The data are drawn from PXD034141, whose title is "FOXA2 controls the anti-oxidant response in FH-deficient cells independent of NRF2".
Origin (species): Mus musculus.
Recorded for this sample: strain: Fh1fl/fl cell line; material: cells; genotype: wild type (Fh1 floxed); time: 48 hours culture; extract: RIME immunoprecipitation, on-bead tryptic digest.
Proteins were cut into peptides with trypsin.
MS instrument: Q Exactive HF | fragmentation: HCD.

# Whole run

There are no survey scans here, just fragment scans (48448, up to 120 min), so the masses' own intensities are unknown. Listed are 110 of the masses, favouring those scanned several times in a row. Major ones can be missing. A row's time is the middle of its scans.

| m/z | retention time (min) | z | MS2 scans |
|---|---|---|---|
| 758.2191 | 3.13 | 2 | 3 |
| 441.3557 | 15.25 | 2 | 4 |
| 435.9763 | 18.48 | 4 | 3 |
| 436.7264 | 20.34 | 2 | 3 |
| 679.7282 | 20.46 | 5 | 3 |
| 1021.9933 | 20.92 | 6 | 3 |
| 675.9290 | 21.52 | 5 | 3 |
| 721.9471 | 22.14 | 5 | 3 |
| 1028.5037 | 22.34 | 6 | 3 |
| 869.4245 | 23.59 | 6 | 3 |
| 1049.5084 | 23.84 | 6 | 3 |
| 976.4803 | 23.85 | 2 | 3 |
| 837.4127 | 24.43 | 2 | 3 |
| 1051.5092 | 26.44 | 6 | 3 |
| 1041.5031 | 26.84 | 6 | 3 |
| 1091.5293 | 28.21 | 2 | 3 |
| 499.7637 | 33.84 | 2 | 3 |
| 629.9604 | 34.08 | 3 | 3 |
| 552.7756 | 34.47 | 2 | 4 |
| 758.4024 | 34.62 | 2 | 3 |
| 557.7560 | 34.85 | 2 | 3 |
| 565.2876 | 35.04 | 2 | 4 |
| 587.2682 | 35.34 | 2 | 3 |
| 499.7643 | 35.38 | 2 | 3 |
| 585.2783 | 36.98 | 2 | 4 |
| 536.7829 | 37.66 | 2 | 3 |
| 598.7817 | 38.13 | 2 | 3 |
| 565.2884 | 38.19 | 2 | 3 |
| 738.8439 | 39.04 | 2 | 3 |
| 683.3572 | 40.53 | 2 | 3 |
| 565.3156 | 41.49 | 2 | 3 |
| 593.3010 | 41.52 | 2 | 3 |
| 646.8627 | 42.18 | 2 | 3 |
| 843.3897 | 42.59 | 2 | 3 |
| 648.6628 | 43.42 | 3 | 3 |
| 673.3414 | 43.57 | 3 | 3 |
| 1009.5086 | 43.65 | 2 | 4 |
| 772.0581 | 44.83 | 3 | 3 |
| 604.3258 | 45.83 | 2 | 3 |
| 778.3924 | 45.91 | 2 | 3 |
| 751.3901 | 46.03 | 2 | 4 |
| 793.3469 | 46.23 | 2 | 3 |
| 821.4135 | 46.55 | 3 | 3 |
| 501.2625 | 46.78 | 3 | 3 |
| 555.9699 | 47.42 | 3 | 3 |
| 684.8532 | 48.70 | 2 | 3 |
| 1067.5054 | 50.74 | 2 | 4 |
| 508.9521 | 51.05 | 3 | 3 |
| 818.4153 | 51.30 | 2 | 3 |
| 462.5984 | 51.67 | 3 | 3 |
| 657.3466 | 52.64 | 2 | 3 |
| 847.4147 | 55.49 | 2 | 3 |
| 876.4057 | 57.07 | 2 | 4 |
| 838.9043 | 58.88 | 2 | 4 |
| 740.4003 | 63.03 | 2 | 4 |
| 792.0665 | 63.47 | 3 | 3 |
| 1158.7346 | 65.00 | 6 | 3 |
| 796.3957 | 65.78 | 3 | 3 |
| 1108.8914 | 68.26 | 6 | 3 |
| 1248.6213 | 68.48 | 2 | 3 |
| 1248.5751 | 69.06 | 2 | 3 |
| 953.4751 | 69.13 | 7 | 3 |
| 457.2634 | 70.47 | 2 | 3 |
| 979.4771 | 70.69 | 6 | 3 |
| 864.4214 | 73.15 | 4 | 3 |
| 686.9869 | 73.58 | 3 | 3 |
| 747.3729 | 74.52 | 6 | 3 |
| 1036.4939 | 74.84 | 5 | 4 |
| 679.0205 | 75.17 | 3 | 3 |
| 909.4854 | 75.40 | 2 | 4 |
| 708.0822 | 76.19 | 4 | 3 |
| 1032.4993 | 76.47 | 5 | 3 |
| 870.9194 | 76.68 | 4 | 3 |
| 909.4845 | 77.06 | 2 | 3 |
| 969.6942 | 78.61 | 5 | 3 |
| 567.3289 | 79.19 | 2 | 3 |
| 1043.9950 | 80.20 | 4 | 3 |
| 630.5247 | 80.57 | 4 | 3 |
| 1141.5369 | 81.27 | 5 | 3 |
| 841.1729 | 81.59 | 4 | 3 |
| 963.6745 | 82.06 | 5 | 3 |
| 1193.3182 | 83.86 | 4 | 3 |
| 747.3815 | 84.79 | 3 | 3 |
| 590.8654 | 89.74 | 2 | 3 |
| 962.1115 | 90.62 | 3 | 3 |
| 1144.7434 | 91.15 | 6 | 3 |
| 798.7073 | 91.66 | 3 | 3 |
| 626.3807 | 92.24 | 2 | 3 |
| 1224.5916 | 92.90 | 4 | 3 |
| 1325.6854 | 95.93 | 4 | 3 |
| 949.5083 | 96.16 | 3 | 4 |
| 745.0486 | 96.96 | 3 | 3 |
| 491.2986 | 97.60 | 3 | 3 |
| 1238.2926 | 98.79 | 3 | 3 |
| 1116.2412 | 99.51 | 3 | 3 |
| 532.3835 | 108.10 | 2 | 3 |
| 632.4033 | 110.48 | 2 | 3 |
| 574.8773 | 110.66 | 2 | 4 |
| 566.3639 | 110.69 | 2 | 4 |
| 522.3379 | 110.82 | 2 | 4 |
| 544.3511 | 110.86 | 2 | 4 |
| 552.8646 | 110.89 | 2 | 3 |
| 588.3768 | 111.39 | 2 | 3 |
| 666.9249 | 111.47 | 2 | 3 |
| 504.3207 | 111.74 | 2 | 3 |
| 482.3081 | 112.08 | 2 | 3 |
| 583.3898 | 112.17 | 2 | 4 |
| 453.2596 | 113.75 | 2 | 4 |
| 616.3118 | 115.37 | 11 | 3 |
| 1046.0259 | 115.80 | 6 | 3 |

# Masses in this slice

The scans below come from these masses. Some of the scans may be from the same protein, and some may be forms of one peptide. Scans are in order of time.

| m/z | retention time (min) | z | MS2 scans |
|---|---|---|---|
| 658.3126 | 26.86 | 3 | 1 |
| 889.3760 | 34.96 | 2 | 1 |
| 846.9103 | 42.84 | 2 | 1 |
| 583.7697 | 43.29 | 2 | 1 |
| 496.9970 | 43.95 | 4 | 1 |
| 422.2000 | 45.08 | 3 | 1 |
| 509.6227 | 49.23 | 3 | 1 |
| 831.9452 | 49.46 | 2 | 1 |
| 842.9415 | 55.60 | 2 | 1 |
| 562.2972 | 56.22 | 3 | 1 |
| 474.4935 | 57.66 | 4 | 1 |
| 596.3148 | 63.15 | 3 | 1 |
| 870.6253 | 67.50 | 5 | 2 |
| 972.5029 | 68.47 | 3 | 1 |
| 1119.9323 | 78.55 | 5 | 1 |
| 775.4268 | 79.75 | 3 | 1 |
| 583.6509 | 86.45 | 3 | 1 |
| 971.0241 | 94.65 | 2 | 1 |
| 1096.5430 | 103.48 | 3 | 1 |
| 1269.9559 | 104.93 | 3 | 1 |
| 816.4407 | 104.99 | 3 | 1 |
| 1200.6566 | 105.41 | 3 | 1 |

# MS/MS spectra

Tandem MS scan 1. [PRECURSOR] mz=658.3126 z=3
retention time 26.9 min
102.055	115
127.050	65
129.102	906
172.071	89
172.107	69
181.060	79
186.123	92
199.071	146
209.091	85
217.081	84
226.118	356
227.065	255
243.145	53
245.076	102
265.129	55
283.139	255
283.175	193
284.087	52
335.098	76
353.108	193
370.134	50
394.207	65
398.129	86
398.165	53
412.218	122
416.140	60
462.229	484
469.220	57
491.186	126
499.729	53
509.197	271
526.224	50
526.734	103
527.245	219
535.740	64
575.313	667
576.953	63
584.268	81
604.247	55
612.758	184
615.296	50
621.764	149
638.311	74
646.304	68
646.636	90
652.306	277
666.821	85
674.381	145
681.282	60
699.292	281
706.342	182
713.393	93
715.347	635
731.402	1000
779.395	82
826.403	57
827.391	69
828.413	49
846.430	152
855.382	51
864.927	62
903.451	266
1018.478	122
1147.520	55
Interpretation: IGWSLTTSGM(ox)LLGEEEFS
ID confidence: 0.40
Interpreted peaks: 102.055 immonium E, 652.306 precursor-H2O³⁺, 828.413 b8-H2O, 846.430 b8, 903.451 b9

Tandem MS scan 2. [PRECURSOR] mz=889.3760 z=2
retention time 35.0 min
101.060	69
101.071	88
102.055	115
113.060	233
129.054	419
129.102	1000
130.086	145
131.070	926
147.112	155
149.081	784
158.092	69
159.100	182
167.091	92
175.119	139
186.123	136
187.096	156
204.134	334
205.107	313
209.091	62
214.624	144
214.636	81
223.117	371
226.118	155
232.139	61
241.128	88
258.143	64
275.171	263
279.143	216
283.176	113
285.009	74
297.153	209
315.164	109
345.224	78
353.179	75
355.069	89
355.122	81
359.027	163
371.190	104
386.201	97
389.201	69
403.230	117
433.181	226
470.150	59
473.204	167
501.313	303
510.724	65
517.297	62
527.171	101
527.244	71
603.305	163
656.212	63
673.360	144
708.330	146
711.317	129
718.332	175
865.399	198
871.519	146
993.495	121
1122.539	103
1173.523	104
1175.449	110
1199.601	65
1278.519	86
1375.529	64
Interpretation: (pyro)-QNEDGEEKFDAEQAGK
ID confidence: 0.99
Interpreted peaks: 101.071 immonium Q, 102.055 immonium E, 129.102 y1-H2O, 130.086 y1-NH3, 147.112 y1, 186.123 y2-H2O, 204.134 y2, 258.143 y3-NH3, 275.171 y3, 355.122 b3, 386.201 y4-NH3, 403.230 y4, 470.150 b4, 527.171 b5, 603.305 y6, 656.212 b6, 718.332 y7, 865.399 y8, 993.495 y9, 1122.539 y10, 1175.449 b10, 1375.529 b12

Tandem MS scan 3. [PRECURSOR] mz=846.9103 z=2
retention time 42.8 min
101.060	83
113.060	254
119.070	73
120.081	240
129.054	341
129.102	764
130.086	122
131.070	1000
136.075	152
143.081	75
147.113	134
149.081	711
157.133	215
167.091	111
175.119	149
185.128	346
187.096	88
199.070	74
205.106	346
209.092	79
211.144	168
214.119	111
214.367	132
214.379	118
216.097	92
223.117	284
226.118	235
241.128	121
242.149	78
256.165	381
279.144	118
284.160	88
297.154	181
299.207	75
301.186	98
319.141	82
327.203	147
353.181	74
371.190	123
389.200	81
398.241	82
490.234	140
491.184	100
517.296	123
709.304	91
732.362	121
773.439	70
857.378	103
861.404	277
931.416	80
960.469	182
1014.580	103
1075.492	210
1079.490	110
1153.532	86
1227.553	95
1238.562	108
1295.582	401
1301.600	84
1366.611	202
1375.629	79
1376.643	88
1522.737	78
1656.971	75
Interpretation: ALAAAGYDVEK(glut)NNSR
ID confidence: 0.90
Interpreted peaks: 136.075 immonium Y, 157.133 a2, 175.119 y1, 185.128 b2, 214.119 AAA internal, 256.165 b3, 299.207 a4, 327.203 b4, 398.241 b5, 490.234 y4, 732.362 y5, 861.404 y6, 960.469 y7, 1075.492 y8, 1238.562 y9, 1295.582 y10, 1366.611 y11

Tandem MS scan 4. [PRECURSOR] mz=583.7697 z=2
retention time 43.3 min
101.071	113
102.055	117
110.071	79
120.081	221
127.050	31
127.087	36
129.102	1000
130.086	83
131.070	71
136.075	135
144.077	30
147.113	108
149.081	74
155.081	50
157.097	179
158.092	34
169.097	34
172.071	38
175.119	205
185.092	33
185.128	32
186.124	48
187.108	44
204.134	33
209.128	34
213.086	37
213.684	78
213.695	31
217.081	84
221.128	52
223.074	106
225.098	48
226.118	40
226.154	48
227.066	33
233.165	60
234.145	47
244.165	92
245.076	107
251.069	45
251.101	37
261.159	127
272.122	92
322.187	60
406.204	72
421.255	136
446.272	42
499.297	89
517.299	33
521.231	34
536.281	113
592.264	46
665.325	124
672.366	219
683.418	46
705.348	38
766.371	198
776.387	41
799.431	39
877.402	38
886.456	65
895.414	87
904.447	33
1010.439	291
Interpretation: GVDETEDVFR
ID confidence: 0.99
Interpreted peaks: 102.055 immonium E, 120.081 immonium F, 129.102 a2, 157.097 b2, 158.092 y1-NH3, 175.119 y1, 217.081 DE-CO internal, 227.066 DE-H2O internal, 245.076 DE internal, 272.122 b3, 322.187 y2, 421.255 y3, 536.281 y4, 665.325 y5, 766.371 y6, 877.402 y7-H2O, 895.414 y7, 1010.439 y8

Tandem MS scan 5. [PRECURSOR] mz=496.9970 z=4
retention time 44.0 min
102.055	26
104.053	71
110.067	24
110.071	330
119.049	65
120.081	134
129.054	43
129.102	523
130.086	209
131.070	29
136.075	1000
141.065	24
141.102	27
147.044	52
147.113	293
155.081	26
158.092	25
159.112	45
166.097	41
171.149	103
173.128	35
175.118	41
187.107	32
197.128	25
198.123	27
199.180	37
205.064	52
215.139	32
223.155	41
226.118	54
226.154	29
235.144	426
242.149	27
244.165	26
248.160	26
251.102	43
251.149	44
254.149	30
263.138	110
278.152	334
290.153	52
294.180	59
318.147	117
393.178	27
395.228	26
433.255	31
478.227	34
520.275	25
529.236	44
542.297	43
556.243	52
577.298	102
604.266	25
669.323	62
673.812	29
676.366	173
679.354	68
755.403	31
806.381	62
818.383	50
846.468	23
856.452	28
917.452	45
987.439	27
Interpretation: YVVSGSKDETIHIYDMK
ID confidence: 0.90
Interpreted peaks: 102.055 immonium E, 104.053 immonium M, 110.071 immonium H, 129.102 y1-H2O, 130.086 y1-NH3, 136.075 immonium Y, 147.113 y1, 159.112 VS-CO internal, 187.107 VS internal, 197.128 TI-H2O internal, 215.139 TI internal, 223.155 IH-CO internal, 235.144 a2, 251.149 IH internal, 263.138 b2, 278.152 y2, 393.178 y3, 529.236 HIYD internal, 556.243 y4, 669.323 y5, 806.381 y6
Probably mixed in: M(ox)GIVGPEFK (2+), giving 205.064 b2, 294.180 y2, 318.147 b3, 520.275 y4, 577.298 y5, 676.366 y6, 846.468 y8

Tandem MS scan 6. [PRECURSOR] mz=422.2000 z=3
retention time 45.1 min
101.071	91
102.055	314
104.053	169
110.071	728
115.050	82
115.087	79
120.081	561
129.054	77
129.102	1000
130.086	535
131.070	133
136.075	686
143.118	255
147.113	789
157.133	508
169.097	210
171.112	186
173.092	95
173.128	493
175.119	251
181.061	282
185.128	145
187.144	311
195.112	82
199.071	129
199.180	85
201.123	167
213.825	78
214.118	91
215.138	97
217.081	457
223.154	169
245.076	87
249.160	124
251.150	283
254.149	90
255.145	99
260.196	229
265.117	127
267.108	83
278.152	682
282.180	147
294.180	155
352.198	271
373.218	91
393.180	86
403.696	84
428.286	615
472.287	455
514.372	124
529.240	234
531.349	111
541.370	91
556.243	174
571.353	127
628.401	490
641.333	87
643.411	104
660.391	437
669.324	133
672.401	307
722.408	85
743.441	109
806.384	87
Relative to scan 5, the neutral mass is about 720.38 Da lighter. The peaks in common include scan 5's y1, y2, y3, y4, y5 and y6.
Interpretation: DETIHIYDMK
ID confidence: 0.99
Interpreted peaks: 102.055 immonium E, 104.053 immonium M, 110.071 immonium H, 129.102 y1-H2O, 130.086 y1-NH3, 136.075 immonium Y, 147.113 y1, 217.081 a2, 245.076 b2, 278.152 y2, 352.198 TIH internal, 393.180 y3, 403.696 y6²⁺, 529.240 HIYD internal, 556.243 y4, 669.324 y5, 806.384 y6
Probably mixed in: GGVSLPALK (2+), giving 115.050 b2, 214.118 b3, 260.196 y2, 428.286 y4, 541.370 y5, 628.401 y6

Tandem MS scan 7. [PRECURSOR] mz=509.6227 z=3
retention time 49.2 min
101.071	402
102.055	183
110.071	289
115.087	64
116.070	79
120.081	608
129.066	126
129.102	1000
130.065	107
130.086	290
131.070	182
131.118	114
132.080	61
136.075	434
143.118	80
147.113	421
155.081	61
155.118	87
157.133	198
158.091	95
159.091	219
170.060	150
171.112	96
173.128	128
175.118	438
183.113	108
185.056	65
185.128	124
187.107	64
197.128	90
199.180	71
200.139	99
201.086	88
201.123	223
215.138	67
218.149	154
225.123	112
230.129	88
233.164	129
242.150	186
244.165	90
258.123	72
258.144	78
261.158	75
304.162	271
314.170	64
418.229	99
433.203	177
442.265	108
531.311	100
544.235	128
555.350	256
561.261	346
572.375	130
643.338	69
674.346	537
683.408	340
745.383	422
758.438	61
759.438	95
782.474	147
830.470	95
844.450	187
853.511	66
Interpretation: KLEALQVALQEER
ID confidence: 0.99
Interpreted peaks: 101.071 immonium Q, 102.055 immonium E, 158.091 y1-NH3, 175.118 y1, 304.162 y2, 314.170 LEA internal, 433.203 y3, 442.265 b4, 544.235 y4-NH3, 555.350 b5, 561.261 y4, 643.338 y11²⁺, 674.346 y5, 683.408 b6, 745.383 y6, 782.474 b7, 844.450 y7, 853.511 b8

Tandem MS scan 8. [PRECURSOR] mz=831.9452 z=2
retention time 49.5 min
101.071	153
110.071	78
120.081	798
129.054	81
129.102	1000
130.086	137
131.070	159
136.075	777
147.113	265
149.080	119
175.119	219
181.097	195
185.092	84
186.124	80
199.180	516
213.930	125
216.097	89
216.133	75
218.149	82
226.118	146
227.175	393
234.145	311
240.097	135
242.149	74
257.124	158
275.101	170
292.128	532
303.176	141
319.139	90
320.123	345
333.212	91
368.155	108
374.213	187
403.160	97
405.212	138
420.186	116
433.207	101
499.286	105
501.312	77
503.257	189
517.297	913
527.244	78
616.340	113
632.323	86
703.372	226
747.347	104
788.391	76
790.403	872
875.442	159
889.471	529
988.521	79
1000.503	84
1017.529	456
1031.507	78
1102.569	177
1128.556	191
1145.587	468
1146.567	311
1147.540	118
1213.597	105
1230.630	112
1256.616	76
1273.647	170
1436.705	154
Interpretation: LIYQQQVSSLEAQR
ID confidence: 0.99
Interpreted peaks: 101.071 immonium Q, 136.075 immonium Y, 175.119 y1, 199.180 a2, 227.175 b2, 303.176 y2, 374.213 y3, 405.212 IYQ internal, 420.186 YQQ internal, 503.257 y4, 616.340 y5, 703.372 y6, 790.403 y7, 889.471 y8, 1000.503 y9-NH3, 1017.529 y9, 1128.556 y10-NH3, 1145.587 y10, 1256.616 y11-NH3, 1273.647 y11, 1436.705 y12

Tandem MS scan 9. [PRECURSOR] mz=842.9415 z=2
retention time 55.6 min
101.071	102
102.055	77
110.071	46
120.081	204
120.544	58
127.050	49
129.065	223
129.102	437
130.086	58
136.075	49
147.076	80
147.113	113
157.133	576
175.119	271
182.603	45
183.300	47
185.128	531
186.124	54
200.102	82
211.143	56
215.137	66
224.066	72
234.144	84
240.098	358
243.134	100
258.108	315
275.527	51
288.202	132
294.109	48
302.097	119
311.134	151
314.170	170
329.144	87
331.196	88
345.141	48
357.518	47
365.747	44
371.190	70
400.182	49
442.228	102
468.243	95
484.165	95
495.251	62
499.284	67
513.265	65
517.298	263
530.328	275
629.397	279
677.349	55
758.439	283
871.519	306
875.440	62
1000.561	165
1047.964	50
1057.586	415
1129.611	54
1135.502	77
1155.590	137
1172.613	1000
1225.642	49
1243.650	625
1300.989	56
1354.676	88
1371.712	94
Interpretation: ALEEANADLEVK(glut)IR
ID confidence: 0.90
Interpreted peaks: 102.055 immonium E, 157.133 a2, 175.119 y1, 185.128 b2, 288.202 y2, 314.170 b3, 530.328 y3, 629.397 y4, 677.349 y11-H2O²⁺, 758.439 y5, 871.519 y6, 1057.586 y8, 1225.642 y10-NH3, 1354.676 y11-NH3, 1371.712 y11

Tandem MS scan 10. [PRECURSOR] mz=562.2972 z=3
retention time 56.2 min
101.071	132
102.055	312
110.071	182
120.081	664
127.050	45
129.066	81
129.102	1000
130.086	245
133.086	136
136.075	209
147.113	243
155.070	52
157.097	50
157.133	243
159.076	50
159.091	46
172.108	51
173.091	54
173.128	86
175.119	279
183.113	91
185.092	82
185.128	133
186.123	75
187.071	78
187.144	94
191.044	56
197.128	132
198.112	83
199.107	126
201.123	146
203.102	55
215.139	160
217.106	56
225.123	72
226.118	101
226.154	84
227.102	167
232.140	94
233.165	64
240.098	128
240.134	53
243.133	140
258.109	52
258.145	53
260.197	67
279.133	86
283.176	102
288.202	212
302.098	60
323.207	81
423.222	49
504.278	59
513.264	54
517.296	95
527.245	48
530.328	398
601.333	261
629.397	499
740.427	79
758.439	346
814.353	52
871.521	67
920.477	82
The same neutral mass as scan 9, in a different charge state. The peaks in common include that scan's b2, y1, y2, y3, y4, y5 and y6.
Interpretation: ALEEANADLEVK(glut)IR
ID confidence: 0.90
Interpreted peaks: 102.055 immonium E, 157.133 a2, 175.119 y1, 185.128 b2, 288.202 y2, 530.328 y3, 629.397 y4, 740.427 y5-H2O, 758.439 y5, 814.353 b8, 871.521 y6

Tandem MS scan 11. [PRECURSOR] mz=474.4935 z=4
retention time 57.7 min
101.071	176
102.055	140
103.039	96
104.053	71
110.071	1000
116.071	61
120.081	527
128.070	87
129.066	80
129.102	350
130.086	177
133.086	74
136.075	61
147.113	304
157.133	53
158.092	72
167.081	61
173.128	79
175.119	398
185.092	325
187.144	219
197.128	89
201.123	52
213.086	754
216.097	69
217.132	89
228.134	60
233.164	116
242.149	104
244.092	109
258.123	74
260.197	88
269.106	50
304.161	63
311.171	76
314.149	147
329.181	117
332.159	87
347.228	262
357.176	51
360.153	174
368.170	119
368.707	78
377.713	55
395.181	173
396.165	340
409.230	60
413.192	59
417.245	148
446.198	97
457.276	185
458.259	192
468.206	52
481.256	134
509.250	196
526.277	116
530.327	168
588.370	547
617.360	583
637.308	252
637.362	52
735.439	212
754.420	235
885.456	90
Interpretation: QFHIQLNEMHSLLER
ID confidence: 0.99
Interpreted peaks: 101.071 a1, 102.055 immonium E, 104.053 immonium M, 110.071 immonium H, 120.081 immonium F, 158.092 y1-NH3, 173.128 SL-CO internal, 175.119 y1, 201.123 SL internal, 216.097 NE-CO internal, 228.134 LN internal, 242.149 IQ internal, 244.092 NE internal, 258.123 b2-H2O, 269.106 MH internal, 304.161 y2, 357.176 LNE internal, 368.707 y6-H2O²⁺, 377.713 y6²⁺, 395.181 b3-H2O, 396.165 b3-NH3, 413.192 b3, 417.245 y3, 509.250 b4-NH3, 526.277 b4, 530.327 y4, 617.360 y5, 637.308 b5-NH3, 754.420 y6, 885.456 y7

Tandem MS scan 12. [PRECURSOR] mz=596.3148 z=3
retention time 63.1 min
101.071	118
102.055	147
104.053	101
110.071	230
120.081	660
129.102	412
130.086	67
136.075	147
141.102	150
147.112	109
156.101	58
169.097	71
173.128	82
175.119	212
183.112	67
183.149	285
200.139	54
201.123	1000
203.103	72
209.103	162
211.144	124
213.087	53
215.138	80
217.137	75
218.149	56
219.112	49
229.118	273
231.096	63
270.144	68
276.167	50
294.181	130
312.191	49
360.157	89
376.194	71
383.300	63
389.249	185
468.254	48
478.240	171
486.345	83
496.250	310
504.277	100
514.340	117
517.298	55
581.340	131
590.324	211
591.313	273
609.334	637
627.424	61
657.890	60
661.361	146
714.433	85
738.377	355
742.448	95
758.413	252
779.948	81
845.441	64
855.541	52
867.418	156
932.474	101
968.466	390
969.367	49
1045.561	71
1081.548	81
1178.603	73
Interpretation: HASSILPITEFSDITR
ID confidence: 0.99
Interpreted peaks: 102.055 immonium E, 110.071 immonium H, 120.081 immonium F, 173.128 SI-CO internal, 175.119 y1, 183.112 SI-H2O internal, 183.149 LP-CO internal, 201.123 SI internal, 203.103 TE-CO internal, 209.103 b2, 211.144 LP internal, 213.087 TE-H2O internal, 215.138 IT internal, 229.118 DI internal, 231.096 TE internal, 276.167 y2, 294.181 PIT-H2O internal, 312.191 PIT internal, 389.249 y3, 468.254 a5, 478.240 b5-H2O, 496.250 b5, 504.277 y4, 581.340 a6, 591.313 y5, 609.334 b6, 738.377 y6, 867.418 y7, 968.466 y8, 1081.548 y9, 1178.603 y10

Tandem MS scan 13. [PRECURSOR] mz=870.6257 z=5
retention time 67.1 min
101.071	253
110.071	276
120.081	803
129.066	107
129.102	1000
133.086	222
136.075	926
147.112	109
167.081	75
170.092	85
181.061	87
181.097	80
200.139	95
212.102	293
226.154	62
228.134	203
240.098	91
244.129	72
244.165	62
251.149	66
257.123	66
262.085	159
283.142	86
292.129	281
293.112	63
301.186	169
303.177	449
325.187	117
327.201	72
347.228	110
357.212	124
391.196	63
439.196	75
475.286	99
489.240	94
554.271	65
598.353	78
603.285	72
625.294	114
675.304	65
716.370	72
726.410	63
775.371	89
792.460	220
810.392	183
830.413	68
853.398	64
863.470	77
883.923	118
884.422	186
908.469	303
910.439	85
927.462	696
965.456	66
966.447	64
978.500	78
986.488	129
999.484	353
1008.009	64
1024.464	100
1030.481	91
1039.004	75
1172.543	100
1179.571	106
Interpretation: unassigned

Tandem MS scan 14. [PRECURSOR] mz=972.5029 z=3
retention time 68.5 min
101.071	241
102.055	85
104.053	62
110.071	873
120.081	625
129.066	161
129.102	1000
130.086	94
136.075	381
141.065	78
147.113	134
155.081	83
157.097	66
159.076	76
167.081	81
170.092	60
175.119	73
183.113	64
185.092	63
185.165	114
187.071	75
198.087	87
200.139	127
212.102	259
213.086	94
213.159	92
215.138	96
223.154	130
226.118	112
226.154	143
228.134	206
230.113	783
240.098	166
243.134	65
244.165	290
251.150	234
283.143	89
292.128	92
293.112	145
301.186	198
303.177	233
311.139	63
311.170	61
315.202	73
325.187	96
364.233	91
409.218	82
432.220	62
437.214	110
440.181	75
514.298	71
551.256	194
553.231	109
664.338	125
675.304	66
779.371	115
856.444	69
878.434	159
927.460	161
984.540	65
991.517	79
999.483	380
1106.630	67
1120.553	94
Interpretation: LGEHNIN(deam)VLEGNEQFIDAANIIKHPK isolated at M+1
ID confidence: 0.65
Next best: LGEHNIN(deam)VLEGN(deam)EQFIDAANIIKHPK (0.15); LGEHNIN(deam)VLEGNEQ(deam)FIDAANIIKHPK (0.10)
Interpreted peaks, taking the likeliest candidate: 101.071 immonium Q, 102.055 immonium E, 110.071 immonium H, 120.081 immonium F, 129.102 y1-H2O, 130.086 y1-NH3, 147.113 y1, 226.154 y2-H2O, 244.165 y2, 409.218 a4, 437.214 b4, 551.256 b5, 664.338 b6, 779.371 b7, 878.434 b8, 991.517 b9, 1106.630 y10, 1120.553 b10

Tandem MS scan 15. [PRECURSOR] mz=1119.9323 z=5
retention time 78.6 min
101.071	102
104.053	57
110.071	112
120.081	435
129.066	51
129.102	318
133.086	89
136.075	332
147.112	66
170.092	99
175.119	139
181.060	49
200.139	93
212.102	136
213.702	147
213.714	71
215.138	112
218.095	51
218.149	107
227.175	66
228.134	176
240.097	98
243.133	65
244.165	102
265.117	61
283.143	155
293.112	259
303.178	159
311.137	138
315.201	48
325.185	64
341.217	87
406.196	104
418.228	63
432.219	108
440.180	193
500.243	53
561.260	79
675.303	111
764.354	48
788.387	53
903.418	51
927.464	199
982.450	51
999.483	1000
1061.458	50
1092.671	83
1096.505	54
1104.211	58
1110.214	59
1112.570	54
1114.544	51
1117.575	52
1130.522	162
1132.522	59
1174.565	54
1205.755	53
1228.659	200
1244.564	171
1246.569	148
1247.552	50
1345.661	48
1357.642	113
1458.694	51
Interpretation: no confident match

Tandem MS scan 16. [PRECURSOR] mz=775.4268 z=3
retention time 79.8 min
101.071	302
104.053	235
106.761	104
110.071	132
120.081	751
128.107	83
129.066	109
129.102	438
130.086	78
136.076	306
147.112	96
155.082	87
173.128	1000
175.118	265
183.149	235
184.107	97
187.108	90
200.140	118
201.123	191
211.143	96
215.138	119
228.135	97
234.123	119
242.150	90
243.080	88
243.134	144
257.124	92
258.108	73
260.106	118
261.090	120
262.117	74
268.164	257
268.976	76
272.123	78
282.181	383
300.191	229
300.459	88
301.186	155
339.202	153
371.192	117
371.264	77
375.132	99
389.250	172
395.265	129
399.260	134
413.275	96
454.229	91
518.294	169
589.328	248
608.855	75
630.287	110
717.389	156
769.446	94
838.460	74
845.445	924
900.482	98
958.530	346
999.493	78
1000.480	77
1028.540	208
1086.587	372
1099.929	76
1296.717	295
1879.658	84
Interpretation: VSLVLEQMQPLGALAGQAELTR
ID confidence: 0.99
Interpreted peaks: 101.071 immonium Q, 104.053 immonium M, 175.118 y1, 187.108 b2, 242.150 LGA internal, 257.124 AGQ internal, 268.164 PLG internal, 282.181 b3-H2O, 300.191 b3, 339.202 QPL internal, 371.192 LEQ internal, 371.264 a4, 389.250 y3, 399.260 b4, 413.275 SLVL internal, 518.294 y4, 589.328 y5, 717.389 y6, 769.446 b7, 845.445 y8, 900.482 b8, 958.530 y9, 1028.540 b9, 1086.587 y11, 1296.717 y13

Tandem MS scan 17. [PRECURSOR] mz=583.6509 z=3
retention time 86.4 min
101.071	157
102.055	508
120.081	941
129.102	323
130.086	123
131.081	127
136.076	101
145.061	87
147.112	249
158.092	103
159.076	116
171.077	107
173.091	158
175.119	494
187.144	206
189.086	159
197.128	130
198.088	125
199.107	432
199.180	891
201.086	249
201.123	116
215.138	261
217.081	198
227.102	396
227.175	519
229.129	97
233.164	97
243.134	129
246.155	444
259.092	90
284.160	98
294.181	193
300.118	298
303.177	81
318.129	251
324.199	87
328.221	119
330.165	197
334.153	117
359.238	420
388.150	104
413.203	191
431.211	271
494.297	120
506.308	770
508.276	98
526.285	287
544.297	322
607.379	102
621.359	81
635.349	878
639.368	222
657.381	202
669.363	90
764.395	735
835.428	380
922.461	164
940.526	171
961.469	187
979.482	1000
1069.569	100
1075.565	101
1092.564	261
Interpretation: LLTSEILGSAEEFLAR
ID confidence: 0.99
Interpreted peaks: 102.055 immonium E, 120.081 immonium F, 131.081 SA-CO internal, 145.061 GS internal, 158.092 y1-NH3, 159.076 SA internal, 171.077 TS-H2O internal, 173.091 AE-CO internal, 175.119 y1, 187.144 LT-CO internal, 189.086 TS internal, 197.128 LT-H2O internal, 199.180 a2, 201.086 AE internal, 215.138 LT internal, 217.081 SE internal, 227.175 b2, 229.129 y2-NH3, 243.134 EI internal, 246.155 y2, 259.092 EE internal, 300.118 TSE-H2O internal, 318.129 TSE internal, 328.221 b3, 330.165 SEI internal, 359.238 y3, 431.211 LTSE internal, 506.308 y4, 526.285 b5-H2O, 544.297 b5, 635.349 y5, 639.368 b6-H2O, 657.381 b6, 764.395 y6, 835.428 y7, 922.461 y8, 961.469 y9-H2O, 979.482 y9, 1092.564 y10

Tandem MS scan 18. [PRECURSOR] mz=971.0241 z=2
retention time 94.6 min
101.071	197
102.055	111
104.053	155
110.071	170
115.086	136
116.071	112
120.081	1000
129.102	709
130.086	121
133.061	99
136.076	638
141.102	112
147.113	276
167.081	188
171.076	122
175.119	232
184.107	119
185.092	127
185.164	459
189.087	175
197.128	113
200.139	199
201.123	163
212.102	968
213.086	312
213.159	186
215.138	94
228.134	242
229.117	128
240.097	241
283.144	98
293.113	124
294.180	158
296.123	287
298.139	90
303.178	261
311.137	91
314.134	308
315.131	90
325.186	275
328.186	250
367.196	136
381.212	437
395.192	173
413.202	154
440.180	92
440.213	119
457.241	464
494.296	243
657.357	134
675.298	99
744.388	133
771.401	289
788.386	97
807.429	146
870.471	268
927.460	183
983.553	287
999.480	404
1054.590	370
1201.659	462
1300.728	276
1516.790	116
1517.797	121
Interpretation: VLDPN(deam)TVFALVNYISFK
ID confidence: 0.98
Interpreted peaks: 120.081 immonium F, 129.102 y1-H2O, 130.086 y1-NH3, 136.076 immonium Y, 147.113 y1, 185.092 DP-CO internal, 185.164 a2, 201.123 TV internal, 213.086 DP internal, 213.159 b2, 229.117 LD internal, 294.180 y2, 296.123 PN(deam)T-H2O internal, 314.134 PN(deam)T internal, 328.186 b3, 381.212 y3, 413.202 PN(deam)TV internal, 494.296 y4, 657.357 y5, 771.401 y6, 807.429 y14²⁺, 870.471 y7, 983.553 y8, 1054.590 y9, 1201.659 y10, 1300.728 y11, 1516.790 y13, 1517.797 y13 iso1

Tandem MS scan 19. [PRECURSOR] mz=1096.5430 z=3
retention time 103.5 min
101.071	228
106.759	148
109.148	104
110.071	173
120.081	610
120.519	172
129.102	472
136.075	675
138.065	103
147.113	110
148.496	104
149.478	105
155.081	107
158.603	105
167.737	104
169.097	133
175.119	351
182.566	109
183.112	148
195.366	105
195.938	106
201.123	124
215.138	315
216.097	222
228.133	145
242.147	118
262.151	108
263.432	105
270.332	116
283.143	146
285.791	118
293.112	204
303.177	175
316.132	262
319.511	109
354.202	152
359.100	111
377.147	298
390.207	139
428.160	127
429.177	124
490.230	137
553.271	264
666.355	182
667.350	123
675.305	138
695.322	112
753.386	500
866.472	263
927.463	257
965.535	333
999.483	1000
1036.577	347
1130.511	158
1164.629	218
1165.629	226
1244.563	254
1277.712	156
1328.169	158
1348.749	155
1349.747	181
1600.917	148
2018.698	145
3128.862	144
Interpretation: no confident match

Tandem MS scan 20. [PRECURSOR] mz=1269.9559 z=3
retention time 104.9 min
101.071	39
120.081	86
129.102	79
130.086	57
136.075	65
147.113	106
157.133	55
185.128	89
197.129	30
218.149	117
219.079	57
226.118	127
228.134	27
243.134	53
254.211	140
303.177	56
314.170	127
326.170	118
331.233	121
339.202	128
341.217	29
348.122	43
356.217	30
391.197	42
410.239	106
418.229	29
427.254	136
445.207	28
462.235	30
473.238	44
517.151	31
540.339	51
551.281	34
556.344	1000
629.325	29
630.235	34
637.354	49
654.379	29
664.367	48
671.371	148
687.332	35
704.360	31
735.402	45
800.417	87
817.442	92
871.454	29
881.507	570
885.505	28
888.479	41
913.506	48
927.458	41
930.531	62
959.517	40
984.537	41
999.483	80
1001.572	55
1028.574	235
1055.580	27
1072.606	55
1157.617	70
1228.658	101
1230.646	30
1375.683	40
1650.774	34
Interpretation: ALELLNYLAALNDDGDLTELGSMM(ox)AEFPLDPQLAK
ID confidence: 0.90
Next best: ALELLNYLAALNDDGDLTELGSM(ox)MAEFPLDPQLAK (0.10)
The peaks do not settle the modification site.
Interpreted peaks, taking the likeliest candidate: 101.071 immonium Q, 120.081 immonium F, 129.102 y1-H2O, 130.086 y1-NH3, 136.075 immonium Y, 147.113 y1, 157.133 a2, 185.128 b2, 218.149 y2, 219.079 SM internal, 226.118 PQ internal, 228.134 LN internal, 243.134 LE internal, 314.170 b3, 326.170 PLD internal, 331.233 y3, 339.202 PQL internal, 341.217 LLN internal, 348.122 M(ox)AE internal, 356.217 LEL internal, 391.197 LNY internal, 410.239 PQLA internal, 427.254 b4, 445.207 AEFP internal, 462.235 NYLA internal, 473.238 FPLD internal, 540.339 b5, 551.281 PLDPQ internal, 556.344 y5, 637.354 b6-NH3, 654.379 b6, 664.367 PLDPQL internal, 671.371 y6, 800.417 b7-NH3, 817.442 b7, 881.507 y8, 913.506 b8-NH3, 930.531 b8, 984.537 b9-NH3, 1001.572 b9, 1028.574 y9, 1055.580 b10-NH3, 1072.606 b10, 1157.617 y10, 1228.658 y11, 1375.683 y12, 1650.774 y15

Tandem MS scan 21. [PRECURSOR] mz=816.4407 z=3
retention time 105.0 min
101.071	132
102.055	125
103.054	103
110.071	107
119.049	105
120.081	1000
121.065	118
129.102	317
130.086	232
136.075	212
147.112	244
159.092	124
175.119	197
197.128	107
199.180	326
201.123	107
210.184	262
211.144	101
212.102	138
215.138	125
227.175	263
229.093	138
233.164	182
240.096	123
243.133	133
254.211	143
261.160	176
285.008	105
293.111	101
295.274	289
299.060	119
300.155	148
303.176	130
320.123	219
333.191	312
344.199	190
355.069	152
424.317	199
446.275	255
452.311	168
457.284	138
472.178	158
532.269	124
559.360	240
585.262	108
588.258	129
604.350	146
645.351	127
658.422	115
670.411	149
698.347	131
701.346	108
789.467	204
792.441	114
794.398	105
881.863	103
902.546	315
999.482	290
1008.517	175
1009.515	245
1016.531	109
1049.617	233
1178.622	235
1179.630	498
Interpretation: NNNELLLSGSENLFLMVILWK
ID confidence: 0.99
Interpreted peaks: 102.055 immonium E, 120.081 immonium F, 129.102 y1-H2O, 130.086 y1-NH3, 147.112 y1, 159.092 immonium W, 229.093 b2, 333.191 y2, 344.199 LMV internal, 446.275 y3, 457.284 LMVI internal, 472.178 b4, 559.360 y4, 585.262 b5, 658.422 y5, 698.347 b6, 789.467 y6, 794.398 b7-NH3, 902.546 y7, 1049.617 y8

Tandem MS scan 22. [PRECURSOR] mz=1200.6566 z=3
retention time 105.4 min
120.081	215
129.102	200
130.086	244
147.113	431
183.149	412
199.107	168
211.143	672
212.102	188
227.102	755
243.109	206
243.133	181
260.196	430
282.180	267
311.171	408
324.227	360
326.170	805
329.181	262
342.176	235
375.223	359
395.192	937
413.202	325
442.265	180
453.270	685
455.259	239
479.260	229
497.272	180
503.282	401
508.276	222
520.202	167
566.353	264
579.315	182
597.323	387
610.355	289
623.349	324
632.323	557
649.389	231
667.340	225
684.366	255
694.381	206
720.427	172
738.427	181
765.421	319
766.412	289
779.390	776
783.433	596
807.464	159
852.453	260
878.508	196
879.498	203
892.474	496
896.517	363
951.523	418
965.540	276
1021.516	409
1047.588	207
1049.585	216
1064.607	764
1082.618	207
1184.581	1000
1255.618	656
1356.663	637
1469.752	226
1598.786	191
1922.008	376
Interpretation: AASVINQVLSVPEVSIAPLLELTAYEIFEQDLK
ID confidence: 0.99
Interpreted peaks: 120.081 immonium F, 129.102 y1-H2O, 130.086 y1-NH3, 147.113 y1, 183.149 PL-CO internal, 199.107 PE-CO internal, 211.143 PL internal, 212.102 b3-H2O, 227.102 PE internal, 243.109 NQ internal, 243.133 LE internal, 260.196 y2, 282.180 IAP internal, 311.171 b4-H2O, 324.227 PLL internal, 326.170 VPE internal, 329.181 b4, 342.176 NQV internal, 375.223 y3, 413.202 SVPE internal, 442.265 b5, 453.270 PLLE internal, 455.259 VINQ internal, 503.282 y4, 520.202 FEQD internal, 566.353 PLLEL internal, 597.323 PEVSIA internal, 632.323 y5, 667.340 b7-NH3, 684.366 b7, 765.421 b8-H2O, 766.412 b8-NH3, 779.390 y6, 783.433 b8, 878.508 b9-H2O, 879.498 b9-NH3, 892.474 y7, 896.517 b9, 965.540 b10-H2O, 1021.516 y8, 1064.607 b11-H2O, 1082.618 b11, 1184.581 y9, 1255.618 y10, 1356.663 y11, 1469.752 y12, 1598.786 y13, 1922.008 y16

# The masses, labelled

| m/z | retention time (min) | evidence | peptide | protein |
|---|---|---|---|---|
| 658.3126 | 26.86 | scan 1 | IGWSLTTSGM(ox)LLGEEEFS (only a guess) | Hnrnpu, if the peptide is right |
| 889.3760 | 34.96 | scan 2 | (pyro)-QNEDGEEKFDAEQAGK | Ddx24 |
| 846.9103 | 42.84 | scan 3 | ALAAAGYDVEK(glut)NNSR | H1-2 (or a close relative) |
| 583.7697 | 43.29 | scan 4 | GVDETEDVFR | Cep192 |
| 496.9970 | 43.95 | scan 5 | YVVSGSKDETIHIYDMK | Pak1ip1 |
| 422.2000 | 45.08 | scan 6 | DETIHIYDMK | Pak1ip1 |
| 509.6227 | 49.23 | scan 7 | KLEALQVALQEER | Cntrob |
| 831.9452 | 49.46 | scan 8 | LIYQQQVSSLEAQR | Cep63 |
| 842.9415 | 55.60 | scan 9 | ALEEANADLEVK(glut)IR | KRT16 of Homo sapiens (or a close relative), a contaminant |
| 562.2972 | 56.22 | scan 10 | ALEEANADLEVK(glut)IR | KRT16 of Homo sapiens (or a close relative), a contaminant |
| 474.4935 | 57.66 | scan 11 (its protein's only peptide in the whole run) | QFHIQLNEMHSLLER | Nedd1 (rests on one peptide) |
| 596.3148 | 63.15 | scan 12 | HASSILPITEFSDITR | Tmpo |
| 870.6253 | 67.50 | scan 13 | unknown | - |
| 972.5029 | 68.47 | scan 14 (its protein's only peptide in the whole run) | LGEHNIN(deam)VLEGNEQFIDAANIIKHPK isolated at M+1 (modification uncertain) | Try10 (rests on one peptide) |
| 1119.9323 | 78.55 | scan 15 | unknown | - |
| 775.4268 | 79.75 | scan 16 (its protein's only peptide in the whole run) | VSLVLEQMQPLGALAGQAELTR | Cgn (rests on one peptide) |
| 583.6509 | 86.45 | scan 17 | LLTSEILGSAEEFLAR | Cep192 |
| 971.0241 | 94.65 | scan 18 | VLDPN(deam)TVFALVNYISFK | SERPINA1 of Bos taurus, a contaminant |
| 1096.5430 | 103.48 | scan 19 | unknown | - |
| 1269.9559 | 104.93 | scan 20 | ALELLNYLAALNDDGDLTELGSMM(ox)AEFPLDPQLAK (site uncertain) | Dhx15 |
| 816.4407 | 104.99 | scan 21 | NNNELLLSGSENLFLMVILWK | Rsl1d1 |
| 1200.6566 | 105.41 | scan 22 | AASVINQVLSVPEVSIAPLLELTAYEIFEQDLK | Noc4l |

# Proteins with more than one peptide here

- Scans 4 and 17: 2 peptides of Centrosomal protein 192 (Cep192, E9Q4Y4). These scans cover residues 1578-1593 and 2295-2304 of its 2514 residues.
- Scans 5 and 6: 2 peptides of p21-activated protein kinase-interacting protein 1 (Pak1ip1, Q9DCE5). These scans cover residues 54-70 of its 382 residues.